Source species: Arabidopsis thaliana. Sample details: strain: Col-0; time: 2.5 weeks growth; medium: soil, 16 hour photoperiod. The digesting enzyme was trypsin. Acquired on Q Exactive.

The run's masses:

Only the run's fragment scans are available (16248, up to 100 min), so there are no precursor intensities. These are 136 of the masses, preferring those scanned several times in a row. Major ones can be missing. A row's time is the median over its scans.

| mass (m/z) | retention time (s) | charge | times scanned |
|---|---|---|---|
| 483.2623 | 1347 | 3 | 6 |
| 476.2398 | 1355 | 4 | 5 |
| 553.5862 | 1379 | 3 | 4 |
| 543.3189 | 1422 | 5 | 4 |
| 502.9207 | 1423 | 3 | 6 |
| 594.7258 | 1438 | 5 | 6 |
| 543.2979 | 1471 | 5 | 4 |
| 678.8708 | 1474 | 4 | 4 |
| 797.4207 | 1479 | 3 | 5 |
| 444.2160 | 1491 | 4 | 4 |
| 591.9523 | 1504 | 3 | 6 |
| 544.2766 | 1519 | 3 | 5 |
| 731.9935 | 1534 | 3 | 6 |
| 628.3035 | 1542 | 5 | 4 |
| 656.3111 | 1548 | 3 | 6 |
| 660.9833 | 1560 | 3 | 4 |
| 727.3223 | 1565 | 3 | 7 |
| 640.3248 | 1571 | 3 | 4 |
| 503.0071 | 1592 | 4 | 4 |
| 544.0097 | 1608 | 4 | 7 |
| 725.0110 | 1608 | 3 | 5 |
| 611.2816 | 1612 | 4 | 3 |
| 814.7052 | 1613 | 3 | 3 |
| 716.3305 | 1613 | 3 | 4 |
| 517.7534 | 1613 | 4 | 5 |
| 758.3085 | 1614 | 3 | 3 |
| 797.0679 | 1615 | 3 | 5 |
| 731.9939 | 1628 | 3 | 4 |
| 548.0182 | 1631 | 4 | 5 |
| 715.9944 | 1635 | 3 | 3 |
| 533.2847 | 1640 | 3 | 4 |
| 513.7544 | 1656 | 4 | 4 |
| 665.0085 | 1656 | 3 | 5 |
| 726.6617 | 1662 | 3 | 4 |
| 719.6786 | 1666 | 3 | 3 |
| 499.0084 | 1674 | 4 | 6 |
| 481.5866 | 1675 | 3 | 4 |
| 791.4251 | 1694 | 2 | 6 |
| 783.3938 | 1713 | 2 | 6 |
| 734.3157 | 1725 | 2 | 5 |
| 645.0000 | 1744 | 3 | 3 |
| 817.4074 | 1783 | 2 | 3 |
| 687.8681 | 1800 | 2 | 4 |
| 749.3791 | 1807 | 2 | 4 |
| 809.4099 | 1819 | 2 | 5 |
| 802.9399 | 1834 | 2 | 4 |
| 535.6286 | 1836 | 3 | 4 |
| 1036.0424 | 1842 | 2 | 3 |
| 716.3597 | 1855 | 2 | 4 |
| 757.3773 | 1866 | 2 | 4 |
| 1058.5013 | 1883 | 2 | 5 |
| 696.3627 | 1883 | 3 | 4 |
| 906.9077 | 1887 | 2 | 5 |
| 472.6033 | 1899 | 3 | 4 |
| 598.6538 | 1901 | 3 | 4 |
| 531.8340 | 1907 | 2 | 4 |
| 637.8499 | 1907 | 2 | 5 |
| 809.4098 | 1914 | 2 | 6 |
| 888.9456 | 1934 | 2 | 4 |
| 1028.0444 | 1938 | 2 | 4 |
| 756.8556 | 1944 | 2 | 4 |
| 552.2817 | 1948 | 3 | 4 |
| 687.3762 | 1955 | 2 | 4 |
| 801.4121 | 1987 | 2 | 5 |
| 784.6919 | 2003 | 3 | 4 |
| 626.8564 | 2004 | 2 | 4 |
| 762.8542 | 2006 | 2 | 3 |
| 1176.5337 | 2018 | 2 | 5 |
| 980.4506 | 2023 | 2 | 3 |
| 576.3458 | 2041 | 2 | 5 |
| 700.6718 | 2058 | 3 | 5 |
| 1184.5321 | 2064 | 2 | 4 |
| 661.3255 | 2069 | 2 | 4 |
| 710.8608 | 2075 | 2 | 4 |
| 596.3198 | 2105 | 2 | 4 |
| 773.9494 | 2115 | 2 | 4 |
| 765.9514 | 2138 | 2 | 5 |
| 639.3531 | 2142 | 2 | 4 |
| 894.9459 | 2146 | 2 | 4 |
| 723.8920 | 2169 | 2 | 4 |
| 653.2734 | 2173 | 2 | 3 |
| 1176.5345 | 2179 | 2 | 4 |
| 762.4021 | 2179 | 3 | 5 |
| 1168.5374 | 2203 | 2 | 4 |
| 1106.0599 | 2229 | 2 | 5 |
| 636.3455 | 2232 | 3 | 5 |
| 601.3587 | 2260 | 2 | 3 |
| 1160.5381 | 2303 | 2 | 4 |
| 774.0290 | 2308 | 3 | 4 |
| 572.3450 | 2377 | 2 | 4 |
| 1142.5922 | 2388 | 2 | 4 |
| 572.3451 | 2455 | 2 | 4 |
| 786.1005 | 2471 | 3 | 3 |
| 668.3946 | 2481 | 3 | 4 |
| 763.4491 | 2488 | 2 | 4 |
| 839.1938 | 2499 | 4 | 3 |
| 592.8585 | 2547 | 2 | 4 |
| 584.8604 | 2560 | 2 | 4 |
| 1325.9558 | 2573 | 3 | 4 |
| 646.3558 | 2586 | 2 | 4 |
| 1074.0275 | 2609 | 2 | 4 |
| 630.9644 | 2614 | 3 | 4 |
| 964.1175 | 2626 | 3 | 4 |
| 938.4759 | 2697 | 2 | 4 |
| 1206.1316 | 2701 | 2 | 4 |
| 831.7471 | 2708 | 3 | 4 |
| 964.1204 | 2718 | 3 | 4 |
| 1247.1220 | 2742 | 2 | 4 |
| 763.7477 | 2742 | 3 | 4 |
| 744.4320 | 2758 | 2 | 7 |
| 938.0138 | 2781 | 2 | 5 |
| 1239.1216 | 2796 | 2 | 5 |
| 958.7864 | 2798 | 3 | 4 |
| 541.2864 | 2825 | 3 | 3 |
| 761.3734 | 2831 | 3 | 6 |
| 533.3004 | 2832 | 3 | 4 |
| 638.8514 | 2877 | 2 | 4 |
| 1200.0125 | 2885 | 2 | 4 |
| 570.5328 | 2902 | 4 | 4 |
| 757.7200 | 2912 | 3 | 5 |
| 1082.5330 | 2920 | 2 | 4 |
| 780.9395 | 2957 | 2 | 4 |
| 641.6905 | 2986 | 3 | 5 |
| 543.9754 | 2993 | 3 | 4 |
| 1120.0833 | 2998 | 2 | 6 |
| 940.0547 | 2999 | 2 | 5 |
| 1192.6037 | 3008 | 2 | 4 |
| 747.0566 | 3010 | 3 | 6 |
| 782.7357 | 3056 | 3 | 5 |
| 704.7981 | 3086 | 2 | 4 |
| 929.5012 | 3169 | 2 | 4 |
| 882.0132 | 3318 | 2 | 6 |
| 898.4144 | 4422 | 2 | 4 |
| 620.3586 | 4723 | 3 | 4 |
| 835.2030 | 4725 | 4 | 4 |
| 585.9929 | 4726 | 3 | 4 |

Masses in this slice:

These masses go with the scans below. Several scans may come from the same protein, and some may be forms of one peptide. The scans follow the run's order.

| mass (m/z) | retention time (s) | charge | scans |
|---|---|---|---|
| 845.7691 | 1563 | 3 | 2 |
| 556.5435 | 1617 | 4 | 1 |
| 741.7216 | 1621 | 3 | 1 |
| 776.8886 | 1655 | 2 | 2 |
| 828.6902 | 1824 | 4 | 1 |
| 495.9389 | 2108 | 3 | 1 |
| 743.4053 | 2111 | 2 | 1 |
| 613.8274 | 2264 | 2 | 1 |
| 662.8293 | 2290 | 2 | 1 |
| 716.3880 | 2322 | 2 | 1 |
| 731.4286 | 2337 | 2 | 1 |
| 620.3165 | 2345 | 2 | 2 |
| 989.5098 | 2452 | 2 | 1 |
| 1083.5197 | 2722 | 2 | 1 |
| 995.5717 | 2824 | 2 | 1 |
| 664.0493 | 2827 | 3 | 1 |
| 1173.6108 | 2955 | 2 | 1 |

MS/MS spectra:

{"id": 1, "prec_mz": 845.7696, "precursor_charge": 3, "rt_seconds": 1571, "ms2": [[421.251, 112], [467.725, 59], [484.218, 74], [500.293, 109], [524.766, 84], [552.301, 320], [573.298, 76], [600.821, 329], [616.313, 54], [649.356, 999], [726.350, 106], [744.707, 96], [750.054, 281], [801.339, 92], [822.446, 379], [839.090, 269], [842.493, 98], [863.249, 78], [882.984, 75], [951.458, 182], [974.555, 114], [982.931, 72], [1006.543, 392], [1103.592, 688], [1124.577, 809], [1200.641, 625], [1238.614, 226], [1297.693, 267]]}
Peptide: SSLPEEQNKPQPPPPSPPQPQGAK 90%
Explained peaks:
500.293 → y5
822.446 → y8
1006.543 → y10
1103.592 → y11
552.301 → y11^2+
1200.641 → y12
600.821 → y12^2+
1297.693 → y13
649.356 → y13^2+
882.984 → y17^2+
1124.577 → y21^2+
750.054 → y21^3+
1238.614 → b11
726.350 → internal PEEQNK

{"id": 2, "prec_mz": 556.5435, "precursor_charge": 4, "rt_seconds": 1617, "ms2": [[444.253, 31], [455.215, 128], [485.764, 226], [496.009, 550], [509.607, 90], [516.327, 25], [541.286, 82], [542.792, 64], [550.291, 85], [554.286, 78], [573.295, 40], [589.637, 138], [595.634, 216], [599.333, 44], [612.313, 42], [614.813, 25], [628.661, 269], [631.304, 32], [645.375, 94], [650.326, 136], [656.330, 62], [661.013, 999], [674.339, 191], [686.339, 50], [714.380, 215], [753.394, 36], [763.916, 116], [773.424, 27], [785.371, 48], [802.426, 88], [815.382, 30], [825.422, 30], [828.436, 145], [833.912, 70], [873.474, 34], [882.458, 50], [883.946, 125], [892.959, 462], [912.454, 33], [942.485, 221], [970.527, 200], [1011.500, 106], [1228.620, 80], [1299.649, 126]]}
Peptide: EIPVEEVKAEEPAKTEEPAK 99%
Explained peaks:
444.253 → y4
573.295 → y5
674.339 → y6
802.426 → y7
873.474 → y8
970.527 → y9
485.764 → y9^2+
550.291 → y10^2+
1228.620 → y11
614.813 → y11^2+
1299.649 → y12
650.326 → y12^2+
714.380 → y13^2+
763.916 → y14^2+
509.607 → y14^3+
828.436 → y15^2+
892.959 → y16^2+
595.634 → y16^3+
942.485 → y17^2+
628.661 → y17^3+
661.013 → y18^3+
496.009 → y18^4+
656.330 → y6-18
541.286 → y10-18^2+
883.946 → y16-18^2+
554.286 → b10-17^2+
455.215 → internal PVEE

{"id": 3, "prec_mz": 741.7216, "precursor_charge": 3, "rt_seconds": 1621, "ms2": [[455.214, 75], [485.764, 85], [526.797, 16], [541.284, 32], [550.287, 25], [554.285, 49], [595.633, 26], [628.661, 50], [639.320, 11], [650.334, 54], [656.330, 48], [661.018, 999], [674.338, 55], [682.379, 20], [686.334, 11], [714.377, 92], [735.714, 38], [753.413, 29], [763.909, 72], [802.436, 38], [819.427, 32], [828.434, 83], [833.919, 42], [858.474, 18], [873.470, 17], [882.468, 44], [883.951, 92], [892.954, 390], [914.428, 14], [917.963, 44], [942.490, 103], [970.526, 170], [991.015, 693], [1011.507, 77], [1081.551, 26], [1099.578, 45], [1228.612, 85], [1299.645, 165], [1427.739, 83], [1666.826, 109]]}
The same neutral mass as scan 2, in a different charge state and at about the same time. Recurring here: that scan's y12, y12^2+, y13^2+, y14^2+, y15^2+, y16^2+, y17^2+ and y17^3+.
Peptide: EIPVEEVKAEEPAKTEEPAK 99%
Explained peaks:
674.338 → y6
802.436 → y7
873.470 → y8
970.526 → y9
485.764 → y9^2+
1099.578 → y10
550.287 → y10^2+
1228.612 → y11
1299.645 → y12
650.334 → y12^2+
1427.739 → y13
714.377 → y13^2+
763.909 → y14^2+
828.434 → y15^2+
892.954 → y16^2+
942.490 → y17^2+
628.661 → y17^3+
991.015 → y18^2+
656.330 → y6-18
1081.551 → y10-18
541.284 → y10-18^2+
819.427 → y15-18^2+
883.951 → y16-18^2+
554.285 → b10-17^2+
735.714 → precursor-18^3+
455.214 → internal PVEE
682.379 → internal PVEEVK

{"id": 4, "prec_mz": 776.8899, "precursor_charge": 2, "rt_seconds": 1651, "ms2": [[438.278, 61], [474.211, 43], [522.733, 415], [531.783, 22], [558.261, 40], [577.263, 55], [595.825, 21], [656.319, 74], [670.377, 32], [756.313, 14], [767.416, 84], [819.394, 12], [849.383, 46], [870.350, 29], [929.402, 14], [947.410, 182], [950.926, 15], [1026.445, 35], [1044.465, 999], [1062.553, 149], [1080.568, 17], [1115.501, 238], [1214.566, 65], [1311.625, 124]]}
Peptide: VAAPVAPPSADSAEDR 90%
Explained peaks:
577.263 → y5
947.410 → y9
474.211 → y9^2+
1044.465 → y10
522.733 → y10^2+
1115.501 → y11
558.261 → y11^2+
1214.566 → y12
1311.625 → y13
656.319 → y13^2+
438.278 → b5
929.402 → y9-18
1026.445 → y10-18

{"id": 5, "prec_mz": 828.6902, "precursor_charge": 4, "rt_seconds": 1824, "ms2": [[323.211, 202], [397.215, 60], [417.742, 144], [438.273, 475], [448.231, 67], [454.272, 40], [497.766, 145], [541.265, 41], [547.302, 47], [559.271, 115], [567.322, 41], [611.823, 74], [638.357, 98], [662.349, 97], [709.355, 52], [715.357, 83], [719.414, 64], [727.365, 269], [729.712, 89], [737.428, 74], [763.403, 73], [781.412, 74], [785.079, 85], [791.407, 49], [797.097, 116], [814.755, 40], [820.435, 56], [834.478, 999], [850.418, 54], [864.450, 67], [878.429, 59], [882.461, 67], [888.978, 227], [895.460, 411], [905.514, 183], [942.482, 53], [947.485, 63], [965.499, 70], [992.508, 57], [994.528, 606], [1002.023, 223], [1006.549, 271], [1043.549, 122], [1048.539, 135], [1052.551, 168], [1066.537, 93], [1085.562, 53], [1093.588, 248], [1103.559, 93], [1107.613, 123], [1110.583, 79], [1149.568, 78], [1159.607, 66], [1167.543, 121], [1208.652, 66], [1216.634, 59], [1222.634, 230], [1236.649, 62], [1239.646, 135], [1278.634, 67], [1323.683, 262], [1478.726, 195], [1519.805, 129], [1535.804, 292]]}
Peptide: KEEATPAPAVVETPVKEPETTTTAPVAEPPKP 99%
Explained peaks:
438.273 → y4
567.322 → y5
638.357 → y6
737.428 → y7
834.478 → y8
417.742 → y8^2+
905.514 → y9
1006.549 → y10
1107.613 → y11
1208.652 → y12
1535.804 → y15
1159.607 → y22^2+
559.271 → b5
727.365 → b7
895.460 → b9
448.231 → b9^2+
994.528 → b10
497.766 → b10^2+
1093.588 → b11
547.302 → b11^2+
1222.634 → b12
611.823 → b12^2+
1323.683 → b13
662.349 → b13^2+
1519.805 → b15
888.978 → b17^2+
1002.023 → b19^2+
1052.551 → b20^2+
1239.646 → b24^2+
323.211 → y3-18
719.414 → y7-18
541.265 → b5-18
709.355 → b7-18
878.429 → b9-17
1043.549 → b20-18^2+

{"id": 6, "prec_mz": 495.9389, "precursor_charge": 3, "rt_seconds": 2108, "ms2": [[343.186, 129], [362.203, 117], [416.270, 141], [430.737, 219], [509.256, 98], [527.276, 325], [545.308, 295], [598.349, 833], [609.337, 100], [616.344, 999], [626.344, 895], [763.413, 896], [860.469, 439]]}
Peptide: WRPSVPFAEQLR 99%
Explained peaks:
545.308 → y4
616.344 → y5
763.413 → y6
860.469 → y7
430.737 → y7^2+
343.186 → b2
527.276 → b4
626.344 → b5
362.203 → b6^2+
598.349 → a5

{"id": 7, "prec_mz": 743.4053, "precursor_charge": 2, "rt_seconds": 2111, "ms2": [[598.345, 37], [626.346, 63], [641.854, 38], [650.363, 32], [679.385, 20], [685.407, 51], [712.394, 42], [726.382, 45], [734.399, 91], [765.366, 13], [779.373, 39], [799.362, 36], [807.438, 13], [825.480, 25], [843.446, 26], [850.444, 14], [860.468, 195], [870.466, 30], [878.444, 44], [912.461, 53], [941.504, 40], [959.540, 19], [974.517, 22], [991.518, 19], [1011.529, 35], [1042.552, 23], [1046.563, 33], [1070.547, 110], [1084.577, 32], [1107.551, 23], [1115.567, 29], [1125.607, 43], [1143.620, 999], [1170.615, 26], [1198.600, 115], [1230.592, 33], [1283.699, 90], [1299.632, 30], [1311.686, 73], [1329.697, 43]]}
Peptide: WRPSVPFAEQLR 99%
Explained peaks:
860.468 → y7
959.540 → y8
1046.563 → y9
1143.620 → y10
650.363 → y11^2+
626.346 → b5
870.466 → b7
941.504 → b8
1070.547 → b9
1198.600 → b10
1311.686 → b11
843.446 → y7-17
1125.607 → y10-18
641.854 → y11-17^2+
598.345 → a5
1042.552 → a9
1170.615 → a10
1283.699 → a11
734.399 → precursor-18^2+

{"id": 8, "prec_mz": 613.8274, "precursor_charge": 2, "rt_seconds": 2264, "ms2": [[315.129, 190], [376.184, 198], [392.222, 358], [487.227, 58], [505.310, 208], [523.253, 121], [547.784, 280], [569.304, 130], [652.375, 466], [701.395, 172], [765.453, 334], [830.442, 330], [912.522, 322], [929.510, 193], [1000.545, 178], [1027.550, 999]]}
Peptide: AQDFLFISGTK 90%
Explained peaks:
652.375 → y6
765.453 → y7
912.522 → y8
1027.550 → y9
315.129 → b3
569.304 → y10-18^2+

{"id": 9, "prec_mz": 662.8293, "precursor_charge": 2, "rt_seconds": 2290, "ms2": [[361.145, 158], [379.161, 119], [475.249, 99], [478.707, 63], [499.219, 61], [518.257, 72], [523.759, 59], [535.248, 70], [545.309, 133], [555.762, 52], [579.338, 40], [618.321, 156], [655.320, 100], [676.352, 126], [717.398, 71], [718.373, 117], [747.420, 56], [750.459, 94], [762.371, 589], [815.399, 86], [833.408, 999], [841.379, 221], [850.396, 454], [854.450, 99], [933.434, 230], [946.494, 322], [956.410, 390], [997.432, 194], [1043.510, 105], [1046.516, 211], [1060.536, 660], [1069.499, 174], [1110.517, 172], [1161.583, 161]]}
Peptide: YTNLATWNWR 99%
Explained peaks:
762.371 → y5
833.408 → y6
946.494 → y7
1060.536 → y8
1161.583 → y9
379.161 → b3
815.399 → y6-18
1043.510 → y8-17

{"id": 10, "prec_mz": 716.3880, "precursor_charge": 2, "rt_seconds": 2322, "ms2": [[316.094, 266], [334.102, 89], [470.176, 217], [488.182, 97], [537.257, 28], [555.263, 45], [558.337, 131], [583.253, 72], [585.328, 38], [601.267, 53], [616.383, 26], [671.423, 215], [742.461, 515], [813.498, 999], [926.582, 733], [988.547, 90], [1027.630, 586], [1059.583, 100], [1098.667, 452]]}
Peptide: EGM[Oxidation]ATLAALNVLGR 99%
Explained peaks:
558.337 → y5
671.423 → y6
742.461 → y7
813.498 → y8
926.582 → y9
1027.630 → y10
1098.667 → y11
316.094 → b3-18
488.182 → b5-18
601.267 → b6-18

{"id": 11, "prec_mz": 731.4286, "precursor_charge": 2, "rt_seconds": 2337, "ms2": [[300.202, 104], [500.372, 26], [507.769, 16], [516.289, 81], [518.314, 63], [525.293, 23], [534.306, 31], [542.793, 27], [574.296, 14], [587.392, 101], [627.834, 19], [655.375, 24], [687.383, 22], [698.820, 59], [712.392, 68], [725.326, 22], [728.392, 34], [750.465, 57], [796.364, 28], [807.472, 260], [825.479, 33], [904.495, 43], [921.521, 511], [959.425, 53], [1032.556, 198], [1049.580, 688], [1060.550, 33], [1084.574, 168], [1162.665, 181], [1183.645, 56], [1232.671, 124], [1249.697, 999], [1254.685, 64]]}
Peptide: IVSIQNGYSLLVR 99%
Explained peaks:
587.392 → y5
750.465 → y6
807.472 → y7
921.521 → y8
1049.580 → y9
525.293 → y9^2+
1162.665 → y10
1249.697 → y11
655.375 → b6
904.495 → y8-17
1032.556 → y9-17
516.289 → y9-18^2+
1232.671 → y11-17

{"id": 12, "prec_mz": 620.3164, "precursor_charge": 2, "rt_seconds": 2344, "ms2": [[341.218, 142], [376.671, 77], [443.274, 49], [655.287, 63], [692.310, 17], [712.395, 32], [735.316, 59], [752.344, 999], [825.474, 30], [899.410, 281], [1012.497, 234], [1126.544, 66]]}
Peptide: LNLFPGYMER 99%
Explained peaks:
655.287 → y5
752.344 → y6
376.671 → y6^2+
899.410 → y7
1012.497 → y8
1126.544 → y9
341.218 → b3
735.316 → y6-17

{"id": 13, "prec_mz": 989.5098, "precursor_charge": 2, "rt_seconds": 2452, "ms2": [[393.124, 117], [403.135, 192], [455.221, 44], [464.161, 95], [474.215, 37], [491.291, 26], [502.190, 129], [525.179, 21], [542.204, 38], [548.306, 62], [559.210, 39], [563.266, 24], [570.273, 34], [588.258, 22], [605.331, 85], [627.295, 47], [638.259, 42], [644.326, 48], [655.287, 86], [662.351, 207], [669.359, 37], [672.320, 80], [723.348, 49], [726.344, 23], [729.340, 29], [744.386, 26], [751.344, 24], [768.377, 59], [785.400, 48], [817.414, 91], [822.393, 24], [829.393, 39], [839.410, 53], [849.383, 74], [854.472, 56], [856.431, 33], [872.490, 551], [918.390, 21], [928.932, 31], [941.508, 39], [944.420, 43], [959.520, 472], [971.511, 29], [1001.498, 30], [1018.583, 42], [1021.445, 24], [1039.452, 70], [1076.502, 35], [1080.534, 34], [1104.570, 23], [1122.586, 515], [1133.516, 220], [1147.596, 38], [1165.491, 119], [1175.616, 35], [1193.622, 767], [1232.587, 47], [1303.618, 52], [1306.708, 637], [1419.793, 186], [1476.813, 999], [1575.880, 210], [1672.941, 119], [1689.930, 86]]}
Peptide: NC[Propionamide]NVGLLAYSPLGGGSLSGK 75%
Explained peaks:
491.291 → y5
548.306 → y6
605.331 → y7
662.351 → y8
872.490 → y10
959.520 → y11
1122.586 → y12
1193.622 → y13
1306.708 → y14
1419.793 → y15
1476.813 → y16
1575.880 → y17
1689.930 → y18
672.320 → b6
785.400 → b7
856.431 → b8
854.472 → y10-18
941.508 → y11-18
1104.570 → y12-18
1175.616 → y13-18
542.204 → b5-17
655.287 → b6-17
768.377 → b7-17
839.410 → b8-17
1001.498 → b9-18
644.326 → a6

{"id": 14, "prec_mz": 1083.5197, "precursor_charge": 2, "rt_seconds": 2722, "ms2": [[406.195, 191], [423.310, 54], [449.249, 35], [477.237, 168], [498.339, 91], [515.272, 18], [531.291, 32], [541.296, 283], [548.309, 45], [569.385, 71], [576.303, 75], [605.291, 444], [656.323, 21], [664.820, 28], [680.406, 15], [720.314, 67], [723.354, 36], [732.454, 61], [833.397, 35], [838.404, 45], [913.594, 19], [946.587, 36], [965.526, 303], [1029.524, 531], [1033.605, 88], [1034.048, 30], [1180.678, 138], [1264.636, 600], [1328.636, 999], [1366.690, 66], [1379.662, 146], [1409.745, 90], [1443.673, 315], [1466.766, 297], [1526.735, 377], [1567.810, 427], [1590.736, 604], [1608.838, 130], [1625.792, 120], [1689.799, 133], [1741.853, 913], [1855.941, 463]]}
Peptide: unidentified

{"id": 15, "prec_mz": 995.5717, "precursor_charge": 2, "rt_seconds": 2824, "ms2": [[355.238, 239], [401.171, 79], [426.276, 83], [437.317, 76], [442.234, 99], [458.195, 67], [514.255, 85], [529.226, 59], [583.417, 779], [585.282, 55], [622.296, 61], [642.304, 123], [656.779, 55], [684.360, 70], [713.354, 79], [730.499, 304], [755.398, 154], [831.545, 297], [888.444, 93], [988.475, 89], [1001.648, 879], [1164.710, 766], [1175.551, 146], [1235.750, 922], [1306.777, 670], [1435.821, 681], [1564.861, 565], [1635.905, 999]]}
Peptide: ILQAEEAAYGLTFPLLLK 99%
Explained peaks:
583.417 → y5
730.499 → y6
831.545 → y7
1001.648 → y9
1164.710 → y10
1235.750 → y11
1306.777 → y12
1435.821 → y13
1564.861 → y14
1635.905 → y15
355.238 → b3
426.276 → b4
684.360 → b6
755.398 → b7
401.171 → internal AEEA
437.317 → internal PLLL
442.234 → internal LQAE

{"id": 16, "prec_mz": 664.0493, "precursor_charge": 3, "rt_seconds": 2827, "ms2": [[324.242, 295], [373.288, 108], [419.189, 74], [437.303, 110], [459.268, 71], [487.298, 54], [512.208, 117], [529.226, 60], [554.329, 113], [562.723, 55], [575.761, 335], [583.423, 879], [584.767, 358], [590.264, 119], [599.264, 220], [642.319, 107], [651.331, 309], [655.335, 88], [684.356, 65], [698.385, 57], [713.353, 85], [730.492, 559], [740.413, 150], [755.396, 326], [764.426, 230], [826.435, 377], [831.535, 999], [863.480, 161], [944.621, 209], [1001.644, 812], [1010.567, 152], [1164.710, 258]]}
The same neutral mass as scan 15, at another charge and at about the same time. Recurring here: that scan's b6, b7, y5, y6, y7, y9 and y10.
Peptide: ILQAEEAAYGLTFPLLLK 99%
Explained peaks:
373.288 → y3
583.423 → y5
730.492 → y6
831.535 → y7
944.621 → y8
1001.644 → y9
1164.710 → y10
684.356 → b6
755.396 → b7
826.435 → b8

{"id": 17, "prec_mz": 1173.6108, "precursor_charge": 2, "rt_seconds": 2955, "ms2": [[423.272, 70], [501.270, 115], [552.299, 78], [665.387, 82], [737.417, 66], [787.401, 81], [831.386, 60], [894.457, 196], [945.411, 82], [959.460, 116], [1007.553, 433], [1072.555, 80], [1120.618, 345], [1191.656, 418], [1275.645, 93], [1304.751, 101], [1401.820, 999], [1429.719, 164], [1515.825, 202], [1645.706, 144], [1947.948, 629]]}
Peptide: VSLVDSDDNPIAILNDIEIYK 99%
Explained peaks:
552.299 → y4
665.387 → y5
894.457 → y7
1007.553 → y8
1120.618 → y9
1191.656 → y10
1304.751 → y11
1401.820 → y12
1515.825 → y13
1947.948 → y17
831.386 → b8
945.411 → b9

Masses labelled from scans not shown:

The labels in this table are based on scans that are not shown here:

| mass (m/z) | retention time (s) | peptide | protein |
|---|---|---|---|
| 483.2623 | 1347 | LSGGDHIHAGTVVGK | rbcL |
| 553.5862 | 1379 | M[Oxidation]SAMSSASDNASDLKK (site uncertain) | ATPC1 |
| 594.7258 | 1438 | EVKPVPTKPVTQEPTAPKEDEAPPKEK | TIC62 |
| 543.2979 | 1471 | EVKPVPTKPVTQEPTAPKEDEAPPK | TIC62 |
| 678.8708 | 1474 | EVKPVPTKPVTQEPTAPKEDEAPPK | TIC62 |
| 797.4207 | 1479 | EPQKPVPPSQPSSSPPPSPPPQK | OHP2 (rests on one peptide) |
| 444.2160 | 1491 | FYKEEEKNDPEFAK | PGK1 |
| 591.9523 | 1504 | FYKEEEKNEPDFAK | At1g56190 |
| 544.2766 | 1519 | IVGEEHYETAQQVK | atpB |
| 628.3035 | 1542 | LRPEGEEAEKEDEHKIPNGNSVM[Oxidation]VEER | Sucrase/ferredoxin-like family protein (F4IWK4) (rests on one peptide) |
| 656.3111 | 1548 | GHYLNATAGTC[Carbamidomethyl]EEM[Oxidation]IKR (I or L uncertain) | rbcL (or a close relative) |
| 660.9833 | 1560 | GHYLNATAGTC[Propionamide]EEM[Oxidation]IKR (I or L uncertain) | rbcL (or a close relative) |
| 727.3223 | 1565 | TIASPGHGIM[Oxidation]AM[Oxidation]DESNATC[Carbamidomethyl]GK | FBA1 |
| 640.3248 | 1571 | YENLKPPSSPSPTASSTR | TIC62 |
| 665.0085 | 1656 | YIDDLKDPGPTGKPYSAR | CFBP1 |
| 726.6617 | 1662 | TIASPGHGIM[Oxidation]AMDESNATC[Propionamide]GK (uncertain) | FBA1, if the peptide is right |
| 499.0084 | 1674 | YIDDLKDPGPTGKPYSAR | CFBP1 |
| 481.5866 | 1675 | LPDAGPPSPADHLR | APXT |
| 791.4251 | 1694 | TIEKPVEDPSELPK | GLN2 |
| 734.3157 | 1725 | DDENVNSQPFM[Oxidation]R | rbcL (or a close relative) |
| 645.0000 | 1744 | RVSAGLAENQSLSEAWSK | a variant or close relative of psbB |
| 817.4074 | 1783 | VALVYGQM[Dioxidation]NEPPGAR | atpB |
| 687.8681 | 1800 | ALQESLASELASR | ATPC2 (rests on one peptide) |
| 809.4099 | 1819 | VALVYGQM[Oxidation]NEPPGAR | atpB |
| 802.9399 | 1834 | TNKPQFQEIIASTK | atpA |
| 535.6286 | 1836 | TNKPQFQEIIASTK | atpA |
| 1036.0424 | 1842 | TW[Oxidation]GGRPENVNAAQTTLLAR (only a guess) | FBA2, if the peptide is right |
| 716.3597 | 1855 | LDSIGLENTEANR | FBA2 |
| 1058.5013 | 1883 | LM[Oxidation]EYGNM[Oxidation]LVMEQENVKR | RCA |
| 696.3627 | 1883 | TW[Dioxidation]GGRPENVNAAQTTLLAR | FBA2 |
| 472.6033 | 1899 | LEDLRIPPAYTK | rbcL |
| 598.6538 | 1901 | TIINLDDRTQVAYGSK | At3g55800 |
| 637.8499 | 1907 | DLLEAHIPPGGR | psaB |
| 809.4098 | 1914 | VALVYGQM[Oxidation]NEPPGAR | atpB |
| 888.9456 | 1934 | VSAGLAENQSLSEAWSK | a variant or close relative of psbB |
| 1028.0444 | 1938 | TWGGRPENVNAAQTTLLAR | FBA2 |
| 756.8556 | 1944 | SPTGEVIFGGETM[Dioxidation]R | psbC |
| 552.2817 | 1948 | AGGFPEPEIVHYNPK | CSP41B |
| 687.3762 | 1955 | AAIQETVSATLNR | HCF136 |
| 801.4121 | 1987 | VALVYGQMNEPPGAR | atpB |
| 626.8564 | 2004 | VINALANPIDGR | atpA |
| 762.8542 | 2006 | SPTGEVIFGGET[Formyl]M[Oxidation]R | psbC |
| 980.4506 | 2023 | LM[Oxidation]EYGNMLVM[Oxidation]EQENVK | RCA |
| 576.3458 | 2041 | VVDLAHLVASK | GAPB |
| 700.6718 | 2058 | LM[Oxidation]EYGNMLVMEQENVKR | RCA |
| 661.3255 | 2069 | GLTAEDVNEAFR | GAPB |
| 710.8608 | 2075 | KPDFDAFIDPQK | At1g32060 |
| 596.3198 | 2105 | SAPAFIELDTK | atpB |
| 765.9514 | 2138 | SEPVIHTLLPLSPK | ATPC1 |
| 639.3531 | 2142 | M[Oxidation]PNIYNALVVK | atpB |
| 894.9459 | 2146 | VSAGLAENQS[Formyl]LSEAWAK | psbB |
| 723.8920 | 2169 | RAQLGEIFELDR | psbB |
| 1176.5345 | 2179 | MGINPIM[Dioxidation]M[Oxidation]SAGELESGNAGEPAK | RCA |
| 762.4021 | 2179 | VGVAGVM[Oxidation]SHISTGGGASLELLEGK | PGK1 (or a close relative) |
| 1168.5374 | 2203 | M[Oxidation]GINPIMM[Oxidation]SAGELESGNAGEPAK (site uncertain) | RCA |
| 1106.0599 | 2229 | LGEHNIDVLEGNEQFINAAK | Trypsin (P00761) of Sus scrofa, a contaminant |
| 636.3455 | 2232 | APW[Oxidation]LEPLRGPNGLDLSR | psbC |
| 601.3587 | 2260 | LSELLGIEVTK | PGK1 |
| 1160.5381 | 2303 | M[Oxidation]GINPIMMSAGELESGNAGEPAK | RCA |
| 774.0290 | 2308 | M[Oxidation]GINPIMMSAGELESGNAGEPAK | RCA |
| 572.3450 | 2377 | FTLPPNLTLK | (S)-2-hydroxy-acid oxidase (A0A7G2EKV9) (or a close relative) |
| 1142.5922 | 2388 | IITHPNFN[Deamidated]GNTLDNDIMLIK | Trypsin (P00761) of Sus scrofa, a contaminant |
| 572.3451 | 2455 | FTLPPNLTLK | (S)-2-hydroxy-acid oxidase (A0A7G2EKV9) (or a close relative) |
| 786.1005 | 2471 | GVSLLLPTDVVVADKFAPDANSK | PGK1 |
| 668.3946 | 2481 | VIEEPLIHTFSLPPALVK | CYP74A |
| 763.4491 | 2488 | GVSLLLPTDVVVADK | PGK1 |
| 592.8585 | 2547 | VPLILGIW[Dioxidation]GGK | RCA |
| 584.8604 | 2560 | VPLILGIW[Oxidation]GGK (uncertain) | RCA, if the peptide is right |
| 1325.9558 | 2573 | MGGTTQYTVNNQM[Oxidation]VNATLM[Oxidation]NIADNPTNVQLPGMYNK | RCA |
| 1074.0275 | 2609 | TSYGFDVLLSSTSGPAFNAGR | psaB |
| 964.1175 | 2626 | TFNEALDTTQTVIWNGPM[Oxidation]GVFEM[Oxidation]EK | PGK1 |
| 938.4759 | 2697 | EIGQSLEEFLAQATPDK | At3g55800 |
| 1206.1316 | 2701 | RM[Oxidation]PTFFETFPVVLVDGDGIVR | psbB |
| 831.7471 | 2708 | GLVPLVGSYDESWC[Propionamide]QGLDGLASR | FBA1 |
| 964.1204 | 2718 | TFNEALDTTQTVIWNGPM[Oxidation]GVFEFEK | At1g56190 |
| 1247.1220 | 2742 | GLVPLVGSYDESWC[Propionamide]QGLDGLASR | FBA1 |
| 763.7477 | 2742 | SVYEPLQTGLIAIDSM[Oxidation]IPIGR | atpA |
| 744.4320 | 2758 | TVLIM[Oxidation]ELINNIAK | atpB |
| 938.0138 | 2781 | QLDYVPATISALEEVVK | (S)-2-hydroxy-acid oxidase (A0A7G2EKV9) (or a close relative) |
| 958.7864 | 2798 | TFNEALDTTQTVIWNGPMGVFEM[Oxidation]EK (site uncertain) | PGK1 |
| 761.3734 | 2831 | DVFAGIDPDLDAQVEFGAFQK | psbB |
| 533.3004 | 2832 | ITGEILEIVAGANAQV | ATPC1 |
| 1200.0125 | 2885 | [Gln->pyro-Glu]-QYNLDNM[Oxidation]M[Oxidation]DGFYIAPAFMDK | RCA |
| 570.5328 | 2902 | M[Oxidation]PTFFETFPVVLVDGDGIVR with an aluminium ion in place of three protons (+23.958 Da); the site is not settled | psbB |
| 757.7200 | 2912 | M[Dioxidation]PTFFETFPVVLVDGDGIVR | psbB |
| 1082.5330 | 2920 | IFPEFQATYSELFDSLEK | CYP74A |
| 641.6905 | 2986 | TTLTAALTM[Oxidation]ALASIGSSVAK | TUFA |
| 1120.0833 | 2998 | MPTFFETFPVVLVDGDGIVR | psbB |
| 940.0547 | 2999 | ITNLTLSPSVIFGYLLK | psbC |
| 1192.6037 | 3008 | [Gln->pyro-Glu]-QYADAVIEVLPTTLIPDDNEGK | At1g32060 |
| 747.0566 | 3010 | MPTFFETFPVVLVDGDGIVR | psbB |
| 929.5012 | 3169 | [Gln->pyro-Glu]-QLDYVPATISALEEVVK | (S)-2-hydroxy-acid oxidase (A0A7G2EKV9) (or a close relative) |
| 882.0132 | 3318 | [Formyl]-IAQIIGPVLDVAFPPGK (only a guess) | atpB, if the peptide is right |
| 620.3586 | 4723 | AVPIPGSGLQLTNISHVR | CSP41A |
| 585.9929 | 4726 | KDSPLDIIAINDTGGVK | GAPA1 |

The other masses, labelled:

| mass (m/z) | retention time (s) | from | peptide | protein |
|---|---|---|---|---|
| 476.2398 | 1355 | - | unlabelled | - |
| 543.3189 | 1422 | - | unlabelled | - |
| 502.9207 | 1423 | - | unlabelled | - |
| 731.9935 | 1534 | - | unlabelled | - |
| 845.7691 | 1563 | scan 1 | SSLPEEQNKPQPPPPSPPQPQGAK | DIT2-2 |
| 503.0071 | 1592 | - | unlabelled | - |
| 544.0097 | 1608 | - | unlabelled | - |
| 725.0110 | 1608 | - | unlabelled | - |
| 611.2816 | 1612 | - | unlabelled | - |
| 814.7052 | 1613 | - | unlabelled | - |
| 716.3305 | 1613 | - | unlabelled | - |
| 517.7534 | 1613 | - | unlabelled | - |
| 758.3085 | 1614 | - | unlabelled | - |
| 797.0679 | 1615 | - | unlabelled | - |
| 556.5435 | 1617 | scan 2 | EIPVEEVKAEEPAKTEEPAK | PCAP1 |
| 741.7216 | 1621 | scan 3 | EIPVEEVKAEEPAKTEEPAK | PCAP1 |
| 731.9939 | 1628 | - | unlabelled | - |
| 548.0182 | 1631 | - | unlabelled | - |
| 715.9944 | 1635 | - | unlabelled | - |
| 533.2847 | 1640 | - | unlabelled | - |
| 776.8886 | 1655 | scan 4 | VAAPVAPPSADSAEDR | FAD6 |
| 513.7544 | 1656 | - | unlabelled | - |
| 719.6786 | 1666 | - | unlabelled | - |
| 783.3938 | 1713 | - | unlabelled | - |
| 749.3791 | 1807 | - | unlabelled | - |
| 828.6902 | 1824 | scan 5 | KEEATPAPAVVETPVKEPETTTTAPVAEPPKP | PCAP1 |
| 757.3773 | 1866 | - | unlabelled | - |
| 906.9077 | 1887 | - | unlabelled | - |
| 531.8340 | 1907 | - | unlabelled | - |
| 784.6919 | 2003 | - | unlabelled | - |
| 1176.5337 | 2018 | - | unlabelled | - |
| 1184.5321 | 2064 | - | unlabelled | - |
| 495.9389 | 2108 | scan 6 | WRPSVPFAEQLR | F19P19.12 |
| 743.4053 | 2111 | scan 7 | WRPSVPFAEQLR | F19P19.12 |
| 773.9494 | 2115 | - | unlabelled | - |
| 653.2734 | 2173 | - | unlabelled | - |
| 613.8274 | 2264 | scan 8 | AQDFLFISGTK | APS3 |
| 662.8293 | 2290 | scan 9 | YTNLATWNWR | FAD6 |
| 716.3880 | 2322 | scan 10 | EGM[Oxidation]ATLAALNVLGR | HPR |
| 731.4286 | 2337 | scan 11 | IVSIQNGYSLLVR | F19P19.12 |
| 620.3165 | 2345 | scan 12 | LNLFPGYMER | F19P19.12 |
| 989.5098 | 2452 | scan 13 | NC[Propionamide]NVGLLAYSPLGGGSLSGK (uncertain) | F19P19.12, if the peptide is right |
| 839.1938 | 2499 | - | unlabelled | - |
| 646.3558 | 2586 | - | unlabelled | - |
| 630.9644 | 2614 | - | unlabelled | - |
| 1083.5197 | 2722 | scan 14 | unlabelled | - |
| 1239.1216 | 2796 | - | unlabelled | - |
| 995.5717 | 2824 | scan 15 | ILQAEEAAYGLTFPLLLK | EMB2768 |
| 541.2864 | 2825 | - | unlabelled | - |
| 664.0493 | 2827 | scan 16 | ILQAEEAAYGLTFPLLLK | EMB2768 |
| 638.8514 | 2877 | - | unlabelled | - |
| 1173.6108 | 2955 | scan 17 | VSLVDSDDNPIAILNDIEIYK | APS3 |
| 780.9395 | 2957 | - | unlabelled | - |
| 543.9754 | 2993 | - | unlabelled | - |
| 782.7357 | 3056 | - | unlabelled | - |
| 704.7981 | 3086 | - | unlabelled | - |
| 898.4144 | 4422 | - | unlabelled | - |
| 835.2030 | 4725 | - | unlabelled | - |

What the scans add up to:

- Scans 2, 3 and 5: 2 peptides of Plasma membrane-associated cation-binding protein 1 (PCAP1, Q96262). These scans cover residues 138-157 and 194-225 of its 225 residues.
- Scans 4 and 9: 2 peptides of Omega-6 fatty acid desaturase, chloroplastic (FAD6, P46312). These scans cover residues 70-85 and 395-404 of its 448 residues.
- Scans 6, 7, 11 and 12: 3 peptides of F19P19.12 protein (F19P19.12, P93818). These scans cover residues 248-259, 298-310 and 358-367 of its 453 residues. Scan 13 may belong here too.
- Scans 8 and 17: 2 peptides of ATP-sulfurylase 3, chloroplastic (APS3, O23324). These scans cover residues 154-174 and 410-420 of its 465 residues.